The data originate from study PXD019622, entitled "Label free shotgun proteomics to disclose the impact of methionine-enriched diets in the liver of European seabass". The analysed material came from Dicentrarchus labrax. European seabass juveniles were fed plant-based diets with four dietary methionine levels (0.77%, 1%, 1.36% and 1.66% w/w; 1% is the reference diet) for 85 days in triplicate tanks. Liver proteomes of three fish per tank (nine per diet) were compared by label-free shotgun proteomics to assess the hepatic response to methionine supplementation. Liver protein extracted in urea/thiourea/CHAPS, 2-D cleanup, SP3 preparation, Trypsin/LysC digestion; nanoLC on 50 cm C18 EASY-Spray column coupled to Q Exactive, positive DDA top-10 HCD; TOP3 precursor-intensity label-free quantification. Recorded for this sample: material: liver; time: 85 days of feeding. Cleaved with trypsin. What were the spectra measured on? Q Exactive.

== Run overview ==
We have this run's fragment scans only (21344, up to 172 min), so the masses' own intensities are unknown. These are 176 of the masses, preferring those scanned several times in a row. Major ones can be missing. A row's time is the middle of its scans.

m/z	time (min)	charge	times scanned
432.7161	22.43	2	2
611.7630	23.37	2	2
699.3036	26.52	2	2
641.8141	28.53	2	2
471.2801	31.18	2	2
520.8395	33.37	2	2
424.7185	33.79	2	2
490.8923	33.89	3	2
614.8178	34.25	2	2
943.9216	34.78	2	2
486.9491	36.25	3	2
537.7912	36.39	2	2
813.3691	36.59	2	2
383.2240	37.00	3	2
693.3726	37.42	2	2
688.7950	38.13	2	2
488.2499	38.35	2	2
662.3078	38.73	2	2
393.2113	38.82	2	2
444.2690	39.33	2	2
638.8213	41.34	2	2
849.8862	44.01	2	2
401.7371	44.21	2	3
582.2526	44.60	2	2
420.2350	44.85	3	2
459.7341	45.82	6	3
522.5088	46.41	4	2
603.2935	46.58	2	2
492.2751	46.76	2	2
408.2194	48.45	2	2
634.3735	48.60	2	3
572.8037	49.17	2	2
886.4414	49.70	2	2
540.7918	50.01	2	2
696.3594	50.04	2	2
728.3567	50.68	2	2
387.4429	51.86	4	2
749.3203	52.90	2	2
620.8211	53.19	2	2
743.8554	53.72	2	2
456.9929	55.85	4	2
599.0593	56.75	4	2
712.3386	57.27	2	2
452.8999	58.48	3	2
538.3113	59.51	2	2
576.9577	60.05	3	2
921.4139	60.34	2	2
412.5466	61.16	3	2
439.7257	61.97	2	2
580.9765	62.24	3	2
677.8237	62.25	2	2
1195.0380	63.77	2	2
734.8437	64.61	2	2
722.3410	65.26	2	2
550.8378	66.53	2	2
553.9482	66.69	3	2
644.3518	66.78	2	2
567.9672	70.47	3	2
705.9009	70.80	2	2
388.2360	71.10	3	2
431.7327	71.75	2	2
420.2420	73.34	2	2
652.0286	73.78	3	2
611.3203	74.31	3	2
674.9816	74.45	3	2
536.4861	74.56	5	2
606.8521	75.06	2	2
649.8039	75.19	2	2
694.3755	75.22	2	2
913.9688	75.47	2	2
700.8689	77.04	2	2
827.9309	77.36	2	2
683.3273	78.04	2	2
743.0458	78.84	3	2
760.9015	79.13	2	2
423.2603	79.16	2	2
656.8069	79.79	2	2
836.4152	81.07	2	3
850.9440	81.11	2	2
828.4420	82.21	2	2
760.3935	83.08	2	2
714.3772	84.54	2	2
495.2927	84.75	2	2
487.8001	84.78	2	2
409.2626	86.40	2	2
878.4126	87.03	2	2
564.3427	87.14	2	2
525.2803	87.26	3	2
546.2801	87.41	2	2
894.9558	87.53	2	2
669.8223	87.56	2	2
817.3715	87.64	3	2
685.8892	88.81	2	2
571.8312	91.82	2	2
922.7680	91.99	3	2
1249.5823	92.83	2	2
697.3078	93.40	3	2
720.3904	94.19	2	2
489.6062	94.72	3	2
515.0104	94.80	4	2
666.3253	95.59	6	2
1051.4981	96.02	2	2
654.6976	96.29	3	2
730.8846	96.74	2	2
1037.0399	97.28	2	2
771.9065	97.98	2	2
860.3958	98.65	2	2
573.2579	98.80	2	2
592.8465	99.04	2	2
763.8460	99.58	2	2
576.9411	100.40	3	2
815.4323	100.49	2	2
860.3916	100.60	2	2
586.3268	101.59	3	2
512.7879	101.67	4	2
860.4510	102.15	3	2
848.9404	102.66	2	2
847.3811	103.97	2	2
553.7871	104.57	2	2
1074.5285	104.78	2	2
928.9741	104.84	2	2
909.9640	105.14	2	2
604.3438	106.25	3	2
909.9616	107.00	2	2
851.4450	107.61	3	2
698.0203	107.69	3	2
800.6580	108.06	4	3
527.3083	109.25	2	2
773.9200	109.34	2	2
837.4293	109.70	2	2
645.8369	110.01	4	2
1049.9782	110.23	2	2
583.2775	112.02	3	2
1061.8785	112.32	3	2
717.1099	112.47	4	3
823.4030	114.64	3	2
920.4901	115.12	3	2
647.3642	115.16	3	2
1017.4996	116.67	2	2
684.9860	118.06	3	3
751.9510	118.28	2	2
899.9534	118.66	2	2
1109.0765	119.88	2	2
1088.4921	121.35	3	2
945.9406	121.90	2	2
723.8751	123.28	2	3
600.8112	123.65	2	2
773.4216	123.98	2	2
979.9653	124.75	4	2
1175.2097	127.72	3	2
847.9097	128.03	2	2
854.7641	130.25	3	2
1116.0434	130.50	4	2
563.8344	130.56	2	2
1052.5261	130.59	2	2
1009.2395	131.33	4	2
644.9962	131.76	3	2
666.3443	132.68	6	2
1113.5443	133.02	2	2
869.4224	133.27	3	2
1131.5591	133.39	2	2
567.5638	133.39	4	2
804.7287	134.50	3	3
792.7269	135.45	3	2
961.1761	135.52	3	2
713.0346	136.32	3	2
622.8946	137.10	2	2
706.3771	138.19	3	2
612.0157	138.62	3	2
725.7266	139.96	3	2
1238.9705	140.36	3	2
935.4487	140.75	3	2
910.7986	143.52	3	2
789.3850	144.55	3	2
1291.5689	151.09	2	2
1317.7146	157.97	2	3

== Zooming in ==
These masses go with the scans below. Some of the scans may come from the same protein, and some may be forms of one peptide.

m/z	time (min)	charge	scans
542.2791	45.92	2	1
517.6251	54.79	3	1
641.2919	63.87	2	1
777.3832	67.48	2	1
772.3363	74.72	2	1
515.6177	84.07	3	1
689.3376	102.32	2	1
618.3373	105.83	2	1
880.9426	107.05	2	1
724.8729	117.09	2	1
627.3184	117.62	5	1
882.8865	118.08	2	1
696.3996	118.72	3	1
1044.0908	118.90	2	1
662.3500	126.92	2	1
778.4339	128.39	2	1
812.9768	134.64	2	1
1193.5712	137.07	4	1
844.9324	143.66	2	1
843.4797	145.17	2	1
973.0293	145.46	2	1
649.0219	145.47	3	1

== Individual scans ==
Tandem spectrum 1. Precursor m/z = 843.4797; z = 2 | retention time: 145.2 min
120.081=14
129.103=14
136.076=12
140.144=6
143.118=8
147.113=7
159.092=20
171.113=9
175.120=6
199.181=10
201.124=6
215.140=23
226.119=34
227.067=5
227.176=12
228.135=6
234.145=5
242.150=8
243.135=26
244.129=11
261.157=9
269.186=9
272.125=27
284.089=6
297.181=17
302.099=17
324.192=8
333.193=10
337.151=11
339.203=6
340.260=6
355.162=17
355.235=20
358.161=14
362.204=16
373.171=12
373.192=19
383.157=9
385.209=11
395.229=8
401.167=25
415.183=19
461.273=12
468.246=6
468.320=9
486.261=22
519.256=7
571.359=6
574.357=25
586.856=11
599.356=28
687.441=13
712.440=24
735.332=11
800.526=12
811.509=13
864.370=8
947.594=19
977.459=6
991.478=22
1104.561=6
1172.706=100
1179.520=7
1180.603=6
Putative peptide: IEDGVPQFLILVTGGK
Match confidence: firm
From: Collagen type VI alpha 3 chain (A0A8C4H2E7)
Explained peaks: 147.11 y1 +K | 261.16 y3 +GG | 362.20 y4 +T | 461.27 y5 +V | 574.36 y6 +L | 687.44 y7 +I | 800.53 y8 +L | 947.59 y9 +F | 1172.71 y11 +PQ | 586.86 y11^2 | 243.14 b2 +IE | 358.16 b3 +D | 415.18 b4 +G | 129.10 y1-H2O | 244.13 y3-NH3 | 215.14 a2 | 272.13 int(DGV) | 284.09 int(EDG-H2O) | 302.10 int(EDG) | 340.26 int(LIL) | 401.17 int(EDGV) | 599.36 int(PQFLI) | 712.44 int(PQFLIL) | 120.08 imm F

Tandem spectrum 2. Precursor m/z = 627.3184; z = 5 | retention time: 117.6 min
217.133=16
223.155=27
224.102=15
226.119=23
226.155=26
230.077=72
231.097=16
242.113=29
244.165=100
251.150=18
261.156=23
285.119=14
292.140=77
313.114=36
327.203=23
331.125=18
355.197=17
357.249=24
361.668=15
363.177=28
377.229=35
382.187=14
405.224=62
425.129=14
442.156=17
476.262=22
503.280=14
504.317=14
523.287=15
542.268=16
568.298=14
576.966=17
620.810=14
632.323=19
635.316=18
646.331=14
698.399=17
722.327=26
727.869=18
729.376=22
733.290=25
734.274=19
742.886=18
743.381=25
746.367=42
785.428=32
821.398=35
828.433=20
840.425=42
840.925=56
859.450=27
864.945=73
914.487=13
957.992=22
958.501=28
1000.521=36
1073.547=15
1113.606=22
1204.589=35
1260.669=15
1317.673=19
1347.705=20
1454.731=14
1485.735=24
Putative peptide: DNTEPGHIPGSISVPFHSFLSQSGHFLPK
Match confidence: firm
From: Sulfurtransferase (LOC127354484, A0A8P4KQJ4)
Explained peaks: 244.17 y2 +PK | 357.25 y3 +L | 504.32 y4 +F | 698.40 y6 +GH | 785.43 y7 +S | 1000.52 y9 +SQ | 1113.61 y10 +L | 1260.67 y11 +F | 1347.71 y12 +S | 742.89 y13^2 +H | 864.95 y15^2 +PF | 576.97 y15^3 | 914.49 y16^2 +V | 957.99 y17^2 +S | 859.45 y24^3 | 230.08 b2 +DN | 331.13 b3 +T | 226.16 y2-H2O | 313.11 b3-H2O | 442.16 b4-H2O | 733.29 b7-H2O | 734.27 b7-NH3 | 224.10 int(PGS-H2O) | 242.11 int(PGS) | 292.14 int(PGH) | 355.20 int(IPGS) | 382.19 int(PFH) | 405.22 int(PGHI) | 729.38 int(PFHSFL) | 743.38 y13^2 isotope | 958.50 y17^2 isotope
Probably co-isolated: TVPQHIMDVINEELNK, charge 3, m/z 627.33; its peaks: 261.16 y2 | 503.28 y4 | 632.32 y5 | 746.37 y6 | 1073.55 y9 | 1204.59 y10 | 1317.67 y11 | 1454.73 y12

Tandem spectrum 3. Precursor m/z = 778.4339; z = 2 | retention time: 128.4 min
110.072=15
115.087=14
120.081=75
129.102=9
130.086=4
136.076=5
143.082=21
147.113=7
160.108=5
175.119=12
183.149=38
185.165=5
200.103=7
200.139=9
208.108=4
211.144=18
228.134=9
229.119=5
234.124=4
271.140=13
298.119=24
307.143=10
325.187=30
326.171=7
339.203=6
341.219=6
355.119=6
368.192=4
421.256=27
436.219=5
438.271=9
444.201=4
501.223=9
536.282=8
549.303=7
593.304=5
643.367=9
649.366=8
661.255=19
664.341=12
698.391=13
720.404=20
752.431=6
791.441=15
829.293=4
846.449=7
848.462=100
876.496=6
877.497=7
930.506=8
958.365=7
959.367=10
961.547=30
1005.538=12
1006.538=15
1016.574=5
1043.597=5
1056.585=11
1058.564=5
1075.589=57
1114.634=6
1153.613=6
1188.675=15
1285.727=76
Putative peptide: AAQPINLGAALDFVR
Match confidence: firm
From: Collagen type VI alpha 3 chain (A0A8C4H2E7)
Explained peaks: 175.12 y1 +R | 421.26 y3 +FV | 536.28 y4 +D | 649.37 y5 +L | 720.40 y6 +A | 791.44 y7 +A | 848.46 y8 +G | 961.55 y9 +L | 1075.59 y10 +N | 1188.68 y11 +I | 1285.73 y12 +P | 643.37 y12^2 | 143.08 b2 +AA | 271.14 b3 +Q | 368.19 b4 +P | 1058.56 y10-NH3 | 698.39 y13-H2O^2 | 115.09 a2 | 183.15 int(PI-CO) | 200.10 int(AQ) | 200.14 int(IN-CO) | 211.14 int(PI) | 228.13 int(IN) | 229.12 int(LD) | 325.19 int(PIN) | 339.20 int(QPI) | 341.22 int(INL) | 438.27 int(PINL) | 120.08 imm F

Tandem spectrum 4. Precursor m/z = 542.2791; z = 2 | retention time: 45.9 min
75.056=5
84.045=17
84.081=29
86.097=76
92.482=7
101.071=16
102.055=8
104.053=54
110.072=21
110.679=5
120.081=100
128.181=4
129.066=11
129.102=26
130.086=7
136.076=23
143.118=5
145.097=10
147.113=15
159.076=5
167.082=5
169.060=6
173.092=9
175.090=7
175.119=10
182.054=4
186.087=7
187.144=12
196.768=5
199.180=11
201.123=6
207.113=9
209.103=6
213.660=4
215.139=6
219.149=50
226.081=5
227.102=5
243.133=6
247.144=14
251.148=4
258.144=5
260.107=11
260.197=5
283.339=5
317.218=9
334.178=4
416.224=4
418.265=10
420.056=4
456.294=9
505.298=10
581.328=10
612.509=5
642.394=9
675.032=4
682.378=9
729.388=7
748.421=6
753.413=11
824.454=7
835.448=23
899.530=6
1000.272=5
Putative peptide: GAMAATYSALK
Match confidence: firm
From: Ribosomal protein S6 kinase (rps6ka1, A0A8C4DDN2)
Explained peaks: 147.11 y1 +K | 260.20 y2 +L | 418.27 y4 +SA | 581.33 y5 +Y | 682.38 y6 +T | 753.41 y7 +A | 824.45 y8 +A | 129.07 b2 +GA | 260.11 b3 +M | 129.10 y1-H2O | 130.09 y1-NH3 | 101.07 a2 | 84.08 imm K-NH3 | 86.10 imm L/I | 104.05 imm M | 136.08 imm Y
Probably co-isolated: VFSGSVSTGLK, charge 2, m/z 541.30; its peaks: 247.14 b2 | 317.22 y3 | 334.18 b3 | 505.30 y5 | 748.42 y8 | 835.45 y9

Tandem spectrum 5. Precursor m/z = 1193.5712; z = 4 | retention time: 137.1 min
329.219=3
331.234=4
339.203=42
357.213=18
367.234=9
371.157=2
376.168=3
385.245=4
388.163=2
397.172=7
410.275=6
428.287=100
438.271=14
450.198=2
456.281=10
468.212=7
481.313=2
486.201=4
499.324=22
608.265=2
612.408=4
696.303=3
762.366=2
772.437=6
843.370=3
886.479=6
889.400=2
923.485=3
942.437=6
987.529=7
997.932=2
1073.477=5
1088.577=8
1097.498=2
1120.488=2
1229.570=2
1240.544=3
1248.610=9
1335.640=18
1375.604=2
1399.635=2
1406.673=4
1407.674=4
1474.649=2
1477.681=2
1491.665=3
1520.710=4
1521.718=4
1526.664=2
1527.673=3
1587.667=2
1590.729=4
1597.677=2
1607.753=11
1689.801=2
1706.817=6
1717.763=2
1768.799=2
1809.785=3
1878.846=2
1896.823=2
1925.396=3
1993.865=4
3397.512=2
Putative peptide: no confident match

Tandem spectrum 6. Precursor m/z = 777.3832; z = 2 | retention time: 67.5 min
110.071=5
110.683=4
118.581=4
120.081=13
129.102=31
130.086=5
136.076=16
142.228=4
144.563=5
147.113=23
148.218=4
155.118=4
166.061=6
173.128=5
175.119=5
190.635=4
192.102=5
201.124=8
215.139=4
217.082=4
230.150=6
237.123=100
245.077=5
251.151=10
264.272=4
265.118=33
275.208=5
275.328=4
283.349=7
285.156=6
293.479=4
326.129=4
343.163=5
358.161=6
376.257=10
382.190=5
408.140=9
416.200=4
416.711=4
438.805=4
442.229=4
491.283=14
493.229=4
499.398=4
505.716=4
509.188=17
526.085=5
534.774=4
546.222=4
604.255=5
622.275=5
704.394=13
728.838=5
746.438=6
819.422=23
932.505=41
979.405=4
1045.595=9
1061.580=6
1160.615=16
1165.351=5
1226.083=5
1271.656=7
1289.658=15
Putative peptide: TYEDILDNVDTKK
Match confidence: good
From: Sulfurtransferase (LOC127354484, A0A8P4KQJ4)
Explained peaks: 147.11 y1 +K | 275.21 y2 +K | 376.26 y3 +T | 491.28 y4 +D | 704.39 y6 +NV | 819.42 y7 +D | 932.51 y8 +L | 1045.60 y9 +I | 1160.62 y10 +D | 1289.66 y11 +E | 265.12 b2 +TY | 509.19 b4 +ED | 622.28 b5 +I | 129.10 y1-H2O | 130.09 y1-NH3 | 1271.66 y11-H2O | 237.12 a2 | 217.08 int(DT) | 230.15 int(TK) | 245.08 int(ED) | 343.16 int(LDN) | 358.16 int(EDI) | 408.14 int(YED) | 442.23 int(LDNV) | 136.08 imm Y

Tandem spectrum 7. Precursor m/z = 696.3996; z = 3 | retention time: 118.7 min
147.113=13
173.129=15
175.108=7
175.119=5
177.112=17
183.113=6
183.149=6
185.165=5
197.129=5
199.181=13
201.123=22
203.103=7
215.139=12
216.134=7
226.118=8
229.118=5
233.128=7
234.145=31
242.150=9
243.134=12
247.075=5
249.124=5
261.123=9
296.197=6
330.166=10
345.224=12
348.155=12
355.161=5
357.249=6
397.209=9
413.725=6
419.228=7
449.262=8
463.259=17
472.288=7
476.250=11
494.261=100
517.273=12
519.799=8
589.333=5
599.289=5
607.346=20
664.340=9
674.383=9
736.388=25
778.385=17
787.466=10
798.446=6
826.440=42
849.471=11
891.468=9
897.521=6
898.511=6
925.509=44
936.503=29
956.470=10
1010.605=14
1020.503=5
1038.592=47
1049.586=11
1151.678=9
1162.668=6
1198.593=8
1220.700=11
Putative peptide: TTLRPQEVLLSIEIPYSK
Match confidence: firm
From: Xanthine dehydrogenase/oxidase (A0A8C4EW54)
Explained peaks: 147.11 y1 +K | 234.15 y2 +S | 397.21 y3 +Y | 494.26 y4 +P | 607.35 y5 +I | 736.39 y6 +E | 849.47 y7 +I | 936.50 y8 +S | 1049.59 y9 +L | 1162.67 y10 +L | 203.10 b2 +TT | 472.29 b4 +LR | 826.44 b7 +PQE | 413.73 b7^2 | 925.51 b8 +V | 463.26 b8^2 | 1038.59 b9 +L | 519.80 b9^2 | 1151.68 b10 +L | 216.13 y2-H2O | 476.25 y4-H2O | 589.33 y5-H2O | 1220.70 b11-H2O | 175.11 a2 | 798.45 a7 | 897.52 a8 | 1010.61 a9 | 173.13 int(LS-CO) | 183.11 int(LS-H2O) | 197.13 int(TL-H2O) | 201.12 int(LS) | 215.14 int(TL) | 226.12 int(PQ) | 229.12 int(EV) | 233.13 int(PY-CO) | 243.13 int(IE) | 261.12 int(PY) | 330.17 int(SIE) | 348.16 int(PYS) | 355.16 int(PQE)

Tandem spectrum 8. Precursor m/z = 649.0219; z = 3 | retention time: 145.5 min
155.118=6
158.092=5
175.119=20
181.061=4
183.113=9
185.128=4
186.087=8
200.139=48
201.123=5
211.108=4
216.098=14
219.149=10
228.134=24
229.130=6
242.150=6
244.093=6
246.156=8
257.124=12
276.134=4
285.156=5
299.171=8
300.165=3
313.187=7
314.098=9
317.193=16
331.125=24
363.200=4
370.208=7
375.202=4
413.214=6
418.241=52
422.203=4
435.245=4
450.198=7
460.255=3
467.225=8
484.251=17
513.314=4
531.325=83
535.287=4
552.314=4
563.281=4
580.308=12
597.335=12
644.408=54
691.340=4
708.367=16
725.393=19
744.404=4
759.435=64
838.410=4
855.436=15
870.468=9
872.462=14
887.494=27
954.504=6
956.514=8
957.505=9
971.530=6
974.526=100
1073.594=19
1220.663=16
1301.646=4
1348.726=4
Putative peptide: NLGQALQFVSQDILTAAR
Match confidence: firm
From: Collagen type VI alpha 3 chain (A0A8C4H2E7)
Explained peaks: 175.12 y1 +R | 246.16 y2 +A | 317.19 y3 +A | 418.24 y4 +T | 531.33 y5 +L | 644.41 y6 +I | 759.44 y7 +D | 887.49 y8 +Q | 974.53 y9 +S | 1073.59 y10 +V | 1220.66 y11 +F | 1348.73 y12 +Q | 228.13 b2 +NL | 285.16 b3 +G | 413.21 b4 +Q | 484.25 b5 +A | 597.34 b6 +L | 725.39 b7 +Q | 872.46 b8 +F | 971.53 b9 +V | 1301.65 b12 +SQD | 158.09 y1-NH3 | 229.13 y2-NH3 | 300.17 y3-NH3 | 513.31 y5-H2O | 870.47 y8-NH3 | 435.25 y8-H2O^2 | 956.51 y9-H2O | 957.51 y9-NH3 | 211.11 b2-NH3 | 467.23 b5-NH3 | 580.31 b6-NH3 | 708.37 b7-NH3 | 855.44 b8-NH3 | 954.50 b9-NH3 | 200.14 a2 | 185.13 int(AL) | 186.09 int(GQ) | 216.10 int(SQ) | 242.15 int(LQ) | 244.09 int(QD) | 257.12 int(GQA) | 276.13 int(QF) | 299.17 int(LGQ) | 313.19 int(QAL) | 331.13 int(SQD) | 370.21 int(LGQA) | 375.20 int(QFV) | 460.26 int(ALQF)

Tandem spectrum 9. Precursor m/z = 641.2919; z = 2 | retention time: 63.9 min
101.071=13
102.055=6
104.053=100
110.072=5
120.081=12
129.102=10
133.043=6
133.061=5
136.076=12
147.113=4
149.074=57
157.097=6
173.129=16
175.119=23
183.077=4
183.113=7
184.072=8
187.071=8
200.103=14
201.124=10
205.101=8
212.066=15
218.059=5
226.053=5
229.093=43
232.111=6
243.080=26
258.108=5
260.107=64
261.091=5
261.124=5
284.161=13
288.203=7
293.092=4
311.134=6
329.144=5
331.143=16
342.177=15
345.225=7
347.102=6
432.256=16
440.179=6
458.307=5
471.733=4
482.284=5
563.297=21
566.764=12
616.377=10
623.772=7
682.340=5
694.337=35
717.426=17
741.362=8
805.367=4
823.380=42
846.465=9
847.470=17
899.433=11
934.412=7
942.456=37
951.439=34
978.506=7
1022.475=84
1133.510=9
Putative peptide: QMAMMEQEKR
Match confidence: tentative
Other contenders: QMMAMEQEKR [speculative]
Two adjacent residues could be the other way round.
Explained peaks for the leading candidate: 175.12 y1 +R | 432.26 y3 +EK | 951.44 y7 | 1022.48 y8 +A | 260.11 b2 +QM | 331.14 b3 +A | 934.41 y7-NH3 | 243.08 b2-NH3 | 101.07 a1 | 232.11 a2 | 102.06 imm E | 104.05 imm M

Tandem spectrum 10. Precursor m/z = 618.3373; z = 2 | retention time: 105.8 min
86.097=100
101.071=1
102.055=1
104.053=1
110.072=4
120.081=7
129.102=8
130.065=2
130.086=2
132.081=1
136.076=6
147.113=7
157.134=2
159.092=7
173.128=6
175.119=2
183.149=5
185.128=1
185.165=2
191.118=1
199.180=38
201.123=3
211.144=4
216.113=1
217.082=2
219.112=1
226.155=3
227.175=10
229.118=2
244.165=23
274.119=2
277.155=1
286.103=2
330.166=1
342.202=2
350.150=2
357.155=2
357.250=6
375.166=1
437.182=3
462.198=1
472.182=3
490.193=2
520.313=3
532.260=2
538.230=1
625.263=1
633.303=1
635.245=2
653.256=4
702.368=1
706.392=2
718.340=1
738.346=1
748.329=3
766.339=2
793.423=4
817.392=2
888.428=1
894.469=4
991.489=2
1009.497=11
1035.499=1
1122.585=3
Putative peptide: ILDTSWYLPK
Match confidence: firm
From: Sulfurtransferase (LOC127354484, A0A8P4KQJ4)
Explained peaks: 147.11 y1 +K | 244.17 y2 +P | 357.25 y3 +L | 520.31 y4 +Y | 706.39 y5 +W | 793.42 y6 +S | 894.47 y7 +T | 1009.50 y8 +D | 1122.59 y9 +L | 227.18 b2 +IL | 342.20 b3 +D | 129.10 y1-H2O | 130.09 y1-NH3 | 226.16 y2-H2O | 991.49 y8-H2O | 199.18 a2 | 183.15 int(LP-CO) | 201.12 int(LD-CO) | 211.14 int(LP) | 217.08 int(DT) | 229.12 int(LD) | 274.12 int(SW) | 277.16 int(YL) | 330.17 int(LDT) | 350.15 int(WY) | 357.16 int(TSW-H2O) | 375.17 int(TSW) | 437.18 int(SWY) | 490.19 int(DTSW) | 538.23 int(TSWY) | 86.10 imm L/I | 136.08 imm Y | 159.09 imm W

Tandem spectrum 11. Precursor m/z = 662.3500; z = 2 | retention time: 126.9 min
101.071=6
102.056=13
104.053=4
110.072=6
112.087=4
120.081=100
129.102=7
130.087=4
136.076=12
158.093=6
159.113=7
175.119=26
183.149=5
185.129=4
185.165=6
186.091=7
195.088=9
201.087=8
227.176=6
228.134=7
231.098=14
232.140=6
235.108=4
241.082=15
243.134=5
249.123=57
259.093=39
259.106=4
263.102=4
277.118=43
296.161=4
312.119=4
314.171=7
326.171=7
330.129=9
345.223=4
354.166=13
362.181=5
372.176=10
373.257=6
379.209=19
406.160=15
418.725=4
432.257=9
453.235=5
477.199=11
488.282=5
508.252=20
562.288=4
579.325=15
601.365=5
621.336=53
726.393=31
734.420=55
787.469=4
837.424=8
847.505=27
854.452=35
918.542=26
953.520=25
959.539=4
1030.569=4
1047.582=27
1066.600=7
Putative peptide: FEEALLLEFGR
Match confidence: firm
From: Collagen type VI alpha 3 chain (A0A8C4H2E7)
Explained peaks: 175.12 y1 +R | 232.14 y2 +G | 379.21 y3 +F | 508.25 y4 +E | 621.34 y5 +L | 734.42 y6 +L | 847.51 y7 +L | 918.54 y8 +A | 1047.58 y9 +E | 277.12 b2 +FE | 406.16 b3 +E | 477.20 b4 +A | 158.09 y1-NH3 | 362.18 y3-NH3 | 259.11 b2-H2O | 249.12 a2 | 185.13 int(AL) | 201.09 int(EA) | 227.18 int(LL) | 231.10 int(EE-CO) | 241.08 int(EE-H2O) | 243.13 int(LE) | 259.09 int(EE) | 296.16 int(EAL-H2O) | 312.12 int(EEA-H2O) | 314.17 int(EAL) | 330.13 int(EEA) | 102.06 imm E | 112.09 imm R-NH3 | 120.08 imm F

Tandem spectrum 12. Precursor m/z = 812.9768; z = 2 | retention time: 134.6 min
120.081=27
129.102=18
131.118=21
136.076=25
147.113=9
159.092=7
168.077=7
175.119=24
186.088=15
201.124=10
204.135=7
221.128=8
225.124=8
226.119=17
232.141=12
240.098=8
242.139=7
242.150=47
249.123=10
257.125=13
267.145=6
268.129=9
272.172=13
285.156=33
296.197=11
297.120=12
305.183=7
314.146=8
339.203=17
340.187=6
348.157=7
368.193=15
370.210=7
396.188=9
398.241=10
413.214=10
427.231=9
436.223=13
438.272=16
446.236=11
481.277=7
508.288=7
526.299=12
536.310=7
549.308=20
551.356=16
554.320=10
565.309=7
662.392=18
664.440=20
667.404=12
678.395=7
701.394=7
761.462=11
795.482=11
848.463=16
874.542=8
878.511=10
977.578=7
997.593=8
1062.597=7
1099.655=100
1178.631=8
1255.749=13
Putative peptide: IQQGVPQLVLLMTGK
Match confidence: firm
From: Collagen type VI alpha 3 chain (A0A8C4H2E7)
Explained peaks: 147.11 y1 +K | 204.14 y2 +G | 305.18 y3 +T | 436.22 y4 +M | 549.31 y5 +L | 662.39 y6 +L | 761.46 y7 +V | 874.54 y8 +L | 1099.66 y10 +PQ | 1255.75 y12 +GV | 242.15 b2 +IQ | 370.21 b3 +Q | 427.23 b4 +G | 526.30 b5 +V | 129.10 y1-H2O | 225.12 b2-NH3 | 508.29 b5-H2O | 285.16 int(QGV) | 314.15 int(QQG) | 339.20 int(PQL) | 413.21 int(QQGV) | 438.27 int(VPQL) | 551.36 int(PQLVL) | 664.44 int(PQLVLL)

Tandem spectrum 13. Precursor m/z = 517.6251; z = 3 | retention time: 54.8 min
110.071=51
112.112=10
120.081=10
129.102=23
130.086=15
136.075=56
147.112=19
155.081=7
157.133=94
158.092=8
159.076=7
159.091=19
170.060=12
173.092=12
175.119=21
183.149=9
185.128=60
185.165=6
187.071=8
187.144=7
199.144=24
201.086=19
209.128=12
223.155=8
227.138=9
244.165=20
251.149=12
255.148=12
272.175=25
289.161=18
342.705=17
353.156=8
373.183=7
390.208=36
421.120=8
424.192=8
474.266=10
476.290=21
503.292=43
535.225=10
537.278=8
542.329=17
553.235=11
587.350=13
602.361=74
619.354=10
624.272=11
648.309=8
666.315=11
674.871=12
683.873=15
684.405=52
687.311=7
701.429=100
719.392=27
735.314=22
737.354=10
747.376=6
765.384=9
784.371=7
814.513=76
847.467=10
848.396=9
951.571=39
Putative peptide: LAEASQHLVVLTGGR
Match confidence: firm
From: Collagen type VI alpha 3 chain (A0A8C4H2E7)
Explained peaks: 175.12 y1 +R | 289.16 y3 +GG | 390.21 y4 +T | 503.29 y5 +L | 602.36 y6 +V | 701.43 y7 +V | 814.51 y8 +L | 951.57 y9 +H | 476.29 y9^2 | 619.35 y12^2 +ASQ | 683.87 y13^2 +E | 719.39 y14^2 +A | 185.13 b2 +LA | 737.35 b7 | 158.09 y1-NH3 | 373.18 y4-NH3 | 684.41 y7-NH3 | 342.71 y7-NH3^2 | 674.87 y13-H2O^2 | 157.13 a2 | 159.08 int(AS) | 173.09 int(AE-CO) | 199.14 int(VV) | 201.09 int(AE) | 223.16 int(HL-CO) | 251.15 int(HL) | 353.16 int(SQH) | 424.19 int(ASQH) | 110.07 imm H

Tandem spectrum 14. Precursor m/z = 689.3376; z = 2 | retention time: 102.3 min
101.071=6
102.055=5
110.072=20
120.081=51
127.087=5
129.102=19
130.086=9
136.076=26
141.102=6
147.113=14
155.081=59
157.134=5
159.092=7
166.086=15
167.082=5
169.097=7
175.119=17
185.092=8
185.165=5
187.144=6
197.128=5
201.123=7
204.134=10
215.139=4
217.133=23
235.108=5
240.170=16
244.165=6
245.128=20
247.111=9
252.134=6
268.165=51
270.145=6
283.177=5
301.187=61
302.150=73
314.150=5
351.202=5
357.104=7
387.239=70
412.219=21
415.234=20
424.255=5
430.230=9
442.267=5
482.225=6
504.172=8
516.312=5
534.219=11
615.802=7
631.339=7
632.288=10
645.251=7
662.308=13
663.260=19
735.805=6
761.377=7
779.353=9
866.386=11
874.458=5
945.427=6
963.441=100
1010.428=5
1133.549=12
Putative peptide: FPGLPSFSDEPGK
Match confidence: firm
From: Paraoxonase (A0A8C4GPX9)
Explained peaks: 147.11 y1 +K | 204.13 y2 +G | 301.19 y3 +P | 430.23 y4 +E | 632.29 y6 +SD | 779.35 y7 +F | 866.39 y8 +S | 963.44 y9 +P | 482.23 y9^2 | 1133.55 y11 +GL | 615.80 y12^2 +P | 245.13 b2 +FP | 302.15 b3 +G | 415.23 b4 +L | 129.10 y1-H2O | 130.09 y1-NH3 | 283.18 y3-H2O | 412.22 y4-H2O | 945.43 y9-H2O | 217.13 a2 | 387.24 a4 | 127.09 int(PG-CO) | 155.08 int(PG) | 167.08 int(PS-H2O) | 185.09 int(PS) | 235.11 int(SF) | 268.17 int(PGL) | 534.22 int(PSFSD) | 663.26 int(PSFSDE) | 102.06 imm E | 120.08 imm F

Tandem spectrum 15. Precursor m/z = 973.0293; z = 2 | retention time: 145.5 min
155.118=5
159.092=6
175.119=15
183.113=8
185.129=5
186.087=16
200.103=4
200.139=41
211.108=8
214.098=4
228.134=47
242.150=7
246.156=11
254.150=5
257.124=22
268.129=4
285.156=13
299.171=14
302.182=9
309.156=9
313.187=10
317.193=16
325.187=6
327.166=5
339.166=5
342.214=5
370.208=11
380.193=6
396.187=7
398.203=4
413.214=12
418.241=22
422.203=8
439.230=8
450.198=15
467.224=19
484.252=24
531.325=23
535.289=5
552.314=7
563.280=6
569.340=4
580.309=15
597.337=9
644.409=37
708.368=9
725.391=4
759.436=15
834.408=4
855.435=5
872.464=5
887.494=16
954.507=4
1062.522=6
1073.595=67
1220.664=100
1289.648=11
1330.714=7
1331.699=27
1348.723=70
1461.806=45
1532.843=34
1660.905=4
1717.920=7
The same neutral mass as scan 8, at another charge and at about the same time. Recurring here: scan 8's y4, y5, y6, y7, y8, y10, y11 and y12.
Putative peptide: NLGQALQFVSQDILTAAR
Match confidence: firm
From: Collagen type VI alpha 3 chain (A0A8C4H2E7)
Explained peaks: 175.12 y1 +R | 246.16 y2 +A | 317.19 y3 +A | 418.24 y4 +T | 531.33 y5 +L | 644.41 y6 +I | 759.44 y7 +D | 887.49 y8 +Q | 1073.60 y10 +VS | 1220.66 y11 +F | 1348.72 y12 +Q | 1461.81 y13 +L | 1532.84 y14 +A | 1660.91 y15 +Q | 1717.92 y16 +G | 228.13 b2 +NL | 285.16 b3 +G | 413.21 b4 +Q | 484.25 b5 +A | 597.34 b6 +L | 725.39 b7 +Q | 872.46 b8 +F | 1330.71 y12-H2O | 1331.70 y12-NH3 | 211.11 b2-NH3 | 268.13 b3-NH3 | 396.19 b4-NH3 | 467.22 b5-NH3 | 580.31 b6-NH3 | 708.37 b7-NH3 | 855.44 b8-NH3 | 954.51 b9-NH3 | 200.14 a2 | 569.34 a6 | 185.13 int(AL) | 186.09 int(GQ) | 200.10 int(QA) | 242.15 int(LQ) | 257.12 int(GQA) | 299.17 int(LGQ) | 313.19 int(QAL) | 370.21 int(LGQA)

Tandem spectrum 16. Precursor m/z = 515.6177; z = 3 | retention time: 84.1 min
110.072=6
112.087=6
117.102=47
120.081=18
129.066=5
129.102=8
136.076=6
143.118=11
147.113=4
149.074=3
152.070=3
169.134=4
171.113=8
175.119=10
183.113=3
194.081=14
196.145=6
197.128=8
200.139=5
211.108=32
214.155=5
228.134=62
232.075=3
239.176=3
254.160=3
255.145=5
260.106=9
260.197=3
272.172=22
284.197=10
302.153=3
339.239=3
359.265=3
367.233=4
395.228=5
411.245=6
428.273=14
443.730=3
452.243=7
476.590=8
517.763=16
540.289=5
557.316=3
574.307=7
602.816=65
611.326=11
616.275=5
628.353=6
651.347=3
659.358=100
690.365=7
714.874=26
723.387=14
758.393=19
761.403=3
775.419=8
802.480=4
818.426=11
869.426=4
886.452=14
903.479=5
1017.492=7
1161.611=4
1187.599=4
Putative peptide: VQIGLMQFAERPR
Match confidence: firm
From: Collagen type VI alpha 3 chain (A0A8C4H2E7)
Explained peaks: 175.12 y1 +R | 272.17 y2 +P | 428.27 y3 +R | 557.32 y4 +E | 628.35 y5 +A | 775.42 y6 +F | 903.48 y7 +Q | 452.24 y7^2 | 517.76 y8^2 +M | 574.31 y9^2 +L | 602.82 y10^2 +G | 659.36 y11^2 +I | 723.39 y12^2 +Q | 228.13 b2 +VQ | 254.16 y2-H2O | 255.15 y2-NH3 | 411.25 y3-NH3 | 540.29 y4-NH3 | 611.33 y5-NH3 | 758.39 y6-NH3 | 886.45 y7-NH3 | 443.73 y7-NH3^2 | 1017.49 y8-NH3 | 1187.60 y10-NH3 | 714.87 y12-NH3^2 | 211.11 b2-NH3 | 200.14 a2 | 143.12 int(IG-CO) | 171.11 int(IG) | 260.11 int(MQ) | 284.20 int(IGL) | 302.15 int(GLM) | 112.09 imm R-NH3 | 120.08 imm F
Probably co-isolated: AC(cam)AELALGADSEVLK, charge 3, m/z 516.26; its peaks: 147.11 y1 | 232.08 b2 | 260.20 y2 | 359.27 y3 | 616.28 b6 | 690.37 y6 | 761.40 y7 | 818.43 y8

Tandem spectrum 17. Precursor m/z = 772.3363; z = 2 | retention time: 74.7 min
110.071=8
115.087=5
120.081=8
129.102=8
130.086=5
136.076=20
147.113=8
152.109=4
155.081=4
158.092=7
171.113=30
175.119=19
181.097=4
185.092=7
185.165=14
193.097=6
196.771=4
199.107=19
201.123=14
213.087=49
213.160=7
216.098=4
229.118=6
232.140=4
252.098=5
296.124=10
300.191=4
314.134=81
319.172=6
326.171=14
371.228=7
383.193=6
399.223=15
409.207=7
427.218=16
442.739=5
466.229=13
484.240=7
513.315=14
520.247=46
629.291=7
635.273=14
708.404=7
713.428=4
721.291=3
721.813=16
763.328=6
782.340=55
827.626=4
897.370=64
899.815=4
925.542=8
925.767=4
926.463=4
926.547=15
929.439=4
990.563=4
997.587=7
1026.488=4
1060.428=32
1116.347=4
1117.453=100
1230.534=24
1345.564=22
Putative peptide: TPDLGYDFDSNSGR
Match confidence: firm
From: Xanthine dehydrogenase/oxidase (A0A8C4EW54)
Explained peaks: 175.12 y1 +R | 232.14 y2 +G | 319.17 y3 +S | 520.25 y5 +SN | 635.27 y6 +D | 782.34 y7 +F | 897.37 y8 +D | 1060.43 y9 +Y | 1117.45 y10 +G | 1230.53 y11 +L | 1345.56 y12 +D | 721.81 y13^2 +P | 199.11 b2 +TP | 314.13 b3 +D | 427.22 b4 +L | 484.24 b5 +G | 158.09 y1-NH3 | 181.10 b2-H2O | 296.12 b3-H2O | 409.21 b4-H2O | 466.23 b5-H2O | 629.29 b6-H2O | 171.11 a2 | 399.22 a4 | 763.33 precursor-H2O^2 | 185.09 int(PD-CO) | 201.12 int(DL-CO) | 213.09 int(PD) | 229.12 int(DL) | 326.17 int(PDL) | 383.19 int(PDLG) | 120.08 imm F | 136.08 imm Y

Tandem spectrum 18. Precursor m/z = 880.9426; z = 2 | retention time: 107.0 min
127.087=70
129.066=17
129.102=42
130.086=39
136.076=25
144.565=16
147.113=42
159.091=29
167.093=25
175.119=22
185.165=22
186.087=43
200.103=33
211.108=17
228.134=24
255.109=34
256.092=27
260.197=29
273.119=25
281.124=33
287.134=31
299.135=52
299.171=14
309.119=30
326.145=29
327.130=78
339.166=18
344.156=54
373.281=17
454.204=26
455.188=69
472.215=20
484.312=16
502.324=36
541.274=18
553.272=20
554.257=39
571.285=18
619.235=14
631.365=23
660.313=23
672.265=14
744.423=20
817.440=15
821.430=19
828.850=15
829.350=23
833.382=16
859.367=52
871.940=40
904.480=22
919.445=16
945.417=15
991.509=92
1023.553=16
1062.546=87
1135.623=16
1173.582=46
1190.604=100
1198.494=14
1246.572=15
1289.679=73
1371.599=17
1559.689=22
Putative peptide: QGSAQVQASSWEELLK
Match confidence: firm
From: Cystatin LXN-type domain-containing protein (lxn, A0A8C4DFK9)
Explained peaks: 147.11 y1 +K | 260.20 y2 +L | 373.28 y3 +L | 502.32 y4 +E | 631.37 y5 +E | 817.44 y6 +W | 904.48 y7 +S | 991.51 y8 +S | 1062.55 y9 +A | 1190.60 y10 +Q | 1289.68 y11 +V | 186.09 b2 +QG | 273.12 b3 +S | 344.16 b4 +A | 472.22 b5 +Q | 571.29 b6 +V | 129.10 y1-H2O | 130.09 y1-NH3 | 484.31 y4-H2O | 1173.58 y10-NH3 | 255.11 b3-H2O | 256.09 b3-NH3 | 326.15 b4-H2O | 327.13 b4-NH3 | 454.20 b5-H2O | 455.19 b5-NH3 | 553.27 b6-H2O | 554.26 b6-NH3 | 871.94 precursor-H2O^2 | 200.10 int(AQ) | 228.13 int(QV) | 287.13 int(SAQ) | 299.17 int(AQV) | 159.09 imm W

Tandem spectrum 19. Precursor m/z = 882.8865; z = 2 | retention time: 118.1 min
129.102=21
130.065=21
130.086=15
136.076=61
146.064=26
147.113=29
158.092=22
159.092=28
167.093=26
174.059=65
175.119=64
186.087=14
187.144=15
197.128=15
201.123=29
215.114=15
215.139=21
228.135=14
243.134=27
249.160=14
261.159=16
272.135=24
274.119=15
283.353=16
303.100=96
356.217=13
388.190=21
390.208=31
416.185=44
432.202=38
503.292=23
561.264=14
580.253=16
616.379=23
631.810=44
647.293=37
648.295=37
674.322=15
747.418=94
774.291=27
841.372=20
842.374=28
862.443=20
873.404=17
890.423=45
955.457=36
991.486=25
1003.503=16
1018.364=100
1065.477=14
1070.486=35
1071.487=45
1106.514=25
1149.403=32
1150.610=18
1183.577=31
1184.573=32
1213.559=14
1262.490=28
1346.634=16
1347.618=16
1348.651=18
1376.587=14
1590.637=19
Putative peptide: C(pyrocam)MLDRDEDMLITGGR
Match confidence: fair
From: Xanthine dehydrogenase/oxidase (A0A8C4EW54), if the peptide is right
Explained peaks: 175.12 y1 +R | 390.21 y4 +TGG | 503.29 y5 +I | 616.38 y6 +L | 747.42 y7 +M | 862.44 y8 +D | 991.49 y9 +E | 1106.51 y10 +D | 631.81 y11^2 +R | 774.29 b6 | 1018.36 b8 +ED | 1149.40 b9 +M | 1262.49 b10 +L | 1590.64 b14 | 158.09 y1-NH3 | 215.11 y2-NH3 | 272.14 y3-NH3

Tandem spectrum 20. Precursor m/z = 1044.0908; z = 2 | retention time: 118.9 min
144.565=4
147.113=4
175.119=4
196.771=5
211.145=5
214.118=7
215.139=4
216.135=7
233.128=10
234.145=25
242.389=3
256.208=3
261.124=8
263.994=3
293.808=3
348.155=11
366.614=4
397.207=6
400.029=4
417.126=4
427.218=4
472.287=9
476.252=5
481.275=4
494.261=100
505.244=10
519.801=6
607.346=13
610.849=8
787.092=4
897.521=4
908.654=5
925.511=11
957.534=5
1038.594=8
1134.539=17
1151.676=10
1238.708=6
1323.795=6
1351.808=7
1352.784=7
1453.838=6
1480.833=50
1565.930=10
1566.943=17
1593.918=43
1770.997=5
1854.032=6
Same neutral mass as scan 7, in a different charge state and at about the same time. Recurring here: that scan's b9, b9^2, b10, y1, y2, y3, y4 and y5.
Putative peptide: TTLRPQEVLLSIEIPYSK
Match confidence: firm
From: Xanthine dehydrogenase/oxidase (A0A8C4EW54)
Explained peaks: 147.11 y1 +K | 234.15 y2 +S | 397.21 y3 +Y | 494.26 y4 +P | 607.35 y5 +I | 472.29 b4 | 925.51 b8 | 1038.59 b9 +L | 519.80 b9^2 | 1151.68 b10 +L | 1238.71 b11 +S | 1480.83 b13 +IE | 1593.92 b14 +I | 1854.03 b16 +PY | 216.14 y2-H2O | 476.25 y4-H2O | 610.85 b11-H2O^2 | 1565.93 a14 | 211.15 int(IP) | 215.14 int(TL) | 233.13 int(PY-CO) | 261.12 int(PY) | 348.16 int(PYS) | 1566.94 a14 isotope

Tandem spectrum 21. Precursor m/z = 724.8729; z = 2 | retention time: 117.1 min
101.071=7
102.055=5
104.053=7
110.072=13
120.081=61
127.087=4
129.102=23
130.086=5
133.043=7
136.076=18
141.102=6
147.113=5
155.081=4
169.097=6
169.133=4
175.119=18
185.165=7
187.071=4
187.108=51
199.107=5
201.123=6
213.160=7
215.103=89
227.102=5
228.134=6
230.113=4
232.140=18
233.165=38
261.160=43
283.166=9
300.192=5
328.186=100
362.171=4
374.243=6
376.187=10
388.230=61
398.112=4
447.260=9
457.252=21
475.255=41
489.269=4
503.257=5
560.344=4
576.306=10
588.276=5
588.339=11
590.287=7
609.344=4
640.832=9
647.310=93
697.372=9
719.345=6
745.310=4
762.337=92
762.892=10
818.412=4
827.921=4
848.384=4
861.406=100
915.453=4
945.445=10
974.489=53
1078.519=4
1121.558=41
Putative peptide: DVIFLVDGSDGVGR
Match confidence: firm
From: Collagen type VI alpha 3 chain (A0A8C4H2E7)
Explained peaks: 175.12 y1 +R | 232.14 y2 +G | 388.23 y4 +GV | 503.26 y5 +D | 590.29 y6 +S | 647.31 y7 +G | 762.34 y8 +D | 861.41 y9 +V | 974.49 y10 +L | 1121.56 y11 +F | 215.10 b2 +DV | 328.19 b3 +I | 475.26 b4 +F | 588.34 b5 +L | 745.31 y8-NH3 | 187.11 a2 | 300.19 a3 | 447.26 a4 | 560.34 a5 | 185.17 int(VI-CO) | 213.16 int(VI) | 233.17 int(IF-CO) | 261.16 int(IF) | 374.24 int(IFL) | 120.08 imm F

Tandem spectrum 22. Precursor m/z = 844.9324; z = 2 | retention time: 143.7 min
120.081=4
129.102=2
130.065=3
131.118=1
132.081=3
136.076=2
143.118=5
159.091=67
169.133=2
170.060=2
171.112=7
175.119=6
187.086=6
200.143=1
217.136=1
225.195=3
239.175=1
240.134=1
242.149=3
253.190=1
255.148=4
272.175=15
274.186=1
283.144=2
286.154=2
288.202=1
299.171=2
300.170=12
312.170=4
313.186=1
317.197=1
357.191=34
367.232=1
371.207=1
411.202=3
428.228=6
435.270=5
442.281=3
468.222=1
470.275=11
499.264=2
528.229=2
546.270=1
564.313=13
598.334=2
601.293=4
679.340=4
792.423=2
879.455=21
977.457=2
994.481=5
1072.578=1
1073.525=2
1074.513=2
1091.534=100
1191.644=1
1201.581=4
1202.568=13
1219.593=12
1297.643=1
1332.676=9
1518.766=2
Putative peptide: AVWLQPDSLDEFLR
Match confidence: firm
From: Xanthine dehydrogenase/oxidase (A0A8C4EW54)
Explained peaks: 175.12 y1 +R | 288.20 y2 +L | 435.27 y3 +F | 564.31 y4 +E | 679.34 y5 +D | 792.42 y6 +L | 879.46 y7 +S | 994.48 y8 +D | 1091.53 y9 +P | 546.27 y9^2 | 1219.59 y10 +Q | 1332.68 y11 +L | 1518.77 y12 +W | 171.11 b2 +AV | 357.19 b3 +W | 470.28 b4 +L | 598.33 b5 +Q | 977.46 y8-NH3 | 1073.53 y9-H2O | 1074.51 y9-NH3 | 1201.58 y10-H2O | 1202.57 y10-NH3 | 601.29 y10-H2O^2 | 143.12 a2 | 442.28 a4 | 242.15 int(LQ) | 272.18 int(WL-CO) | 286.15 int(VW) | 300.17 int(WL) | 428.23 int(WLQ) | 528.23 int(PDSLD) | 120.08 imm F | 159.09 imm W

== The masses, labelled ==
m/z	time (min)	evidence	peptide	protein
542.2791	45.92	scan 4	GAMAATYSALK	rps6ka1
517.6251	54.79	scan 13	LAEASQHLVVLTGGR	Collagen type VI alpha 3 chain (A0A8C4H2E7)
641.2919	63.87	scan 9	QMAMMEQEKR (uncertain)	-
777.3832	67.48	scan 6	TYEDILDNVDTKK	Sulfurtransferase (A0A8P4KQJ4)
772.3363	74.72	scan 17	TPDLGYDFDSNSGR	Xanthine dehydrogenase/oxidase (A0A8C4EW54)
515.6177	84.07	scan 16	VQIGLMQFAERPR	Collagen type VI alpha 3 chain (A0A8C4H2E7)
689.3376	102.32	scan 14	FPGLPSFSDEPGK	Paraoxonase (A0A8C4GPX9)
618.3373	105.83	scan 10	ILDTSWYLPK	Sulfurtransferase (A0A8P4KQJ4)
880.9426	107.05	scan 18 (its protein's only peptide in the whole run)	QGSAQVQASSWEELLK	lxn (rests on one peptide)
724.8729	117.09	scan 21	DVIFLVDGSDGVGR	Collagen type VI alpha 3 chain (A0A8C4H2E7)
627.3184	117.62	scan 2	DNTEPGHIPGSISVPFHSFLSQSGHFLPK	Sulfurtransferase (A0A8P4KQJ4)
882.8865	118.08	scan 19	C(pyrocam)MLDRDEDMLITGGR (uncertain)	Xanthine dehydrogenase/oxidase (A0A8C4EW54), if the peptide is right
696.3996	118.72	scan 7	TTLRPQEVLLSIEIPYSK	Xanthine dehydrogenase/oxidase (A0A8C4EW54)
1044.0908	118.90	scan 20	TTLRPQEVLLSIEIPYSK	Xanthine dehydrogenase/oxidase (A0A8C4EW54)
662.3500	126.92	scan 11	FEEALLLEFGR	Collagen type VI alpha 3 chain (A0A8C4H2E7)
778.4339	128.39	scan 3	AAQPINLGAALDFVR	Collagen type VI alpha 3 chain (A0A8C4H2E7)
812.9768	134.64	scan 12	IQQGVPQLVLLMTGK	Collagen type VI alpha 3 chain (A0A8C4H2E7)
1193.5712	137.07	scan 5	not assigned	-
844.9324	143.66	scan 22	AVWLQPDSLDEFLR	Xanthine dehydrogenase/oxidase (A0A8C4EW54)
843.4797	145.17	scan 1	IEDGVPQFLILVTGGK	Collagen type VI alpha 3 chain (A0A8C4H2E7)
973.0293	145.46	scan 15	NLGQALQFVSQDILTAAR	Collagen type VI alpha 3 chain (A0A8C4H2E7)
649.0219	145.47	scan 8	NLGQALQFVSQDILTAAR	Collagen type VI alpha 3 chain (A0A8C4H2E7)

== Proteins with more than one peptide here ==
- Scans 1, 3, 8, 11, 12, 13, 15, 16 and 21: 8 peptides of Collagen type VI alpha 3 chain (A0A8C4H2E7). These scans cover residues 307-321, 333-347, 477-489, 837-850, 915-932, 1144-1159, 1348-1362 and 1798-1808 of its 2961 residues.
- Scans 2, 6 and 10: 3 peptides of Sulfurtransferase (LOC127354484, A0A8P4KQJ4). These scans cover residues 26-35, 160-172 and 193-221 of its 292 residues.
- Scans 7, 17, 20 and 22: 3 peptides of Xanthine dehydrogenase/oxidase (A0A8C4EW54). These scans cover residues 218-231, 380-397 and 1119-1132 of its 1313 residues. Scan 19 may belong here too.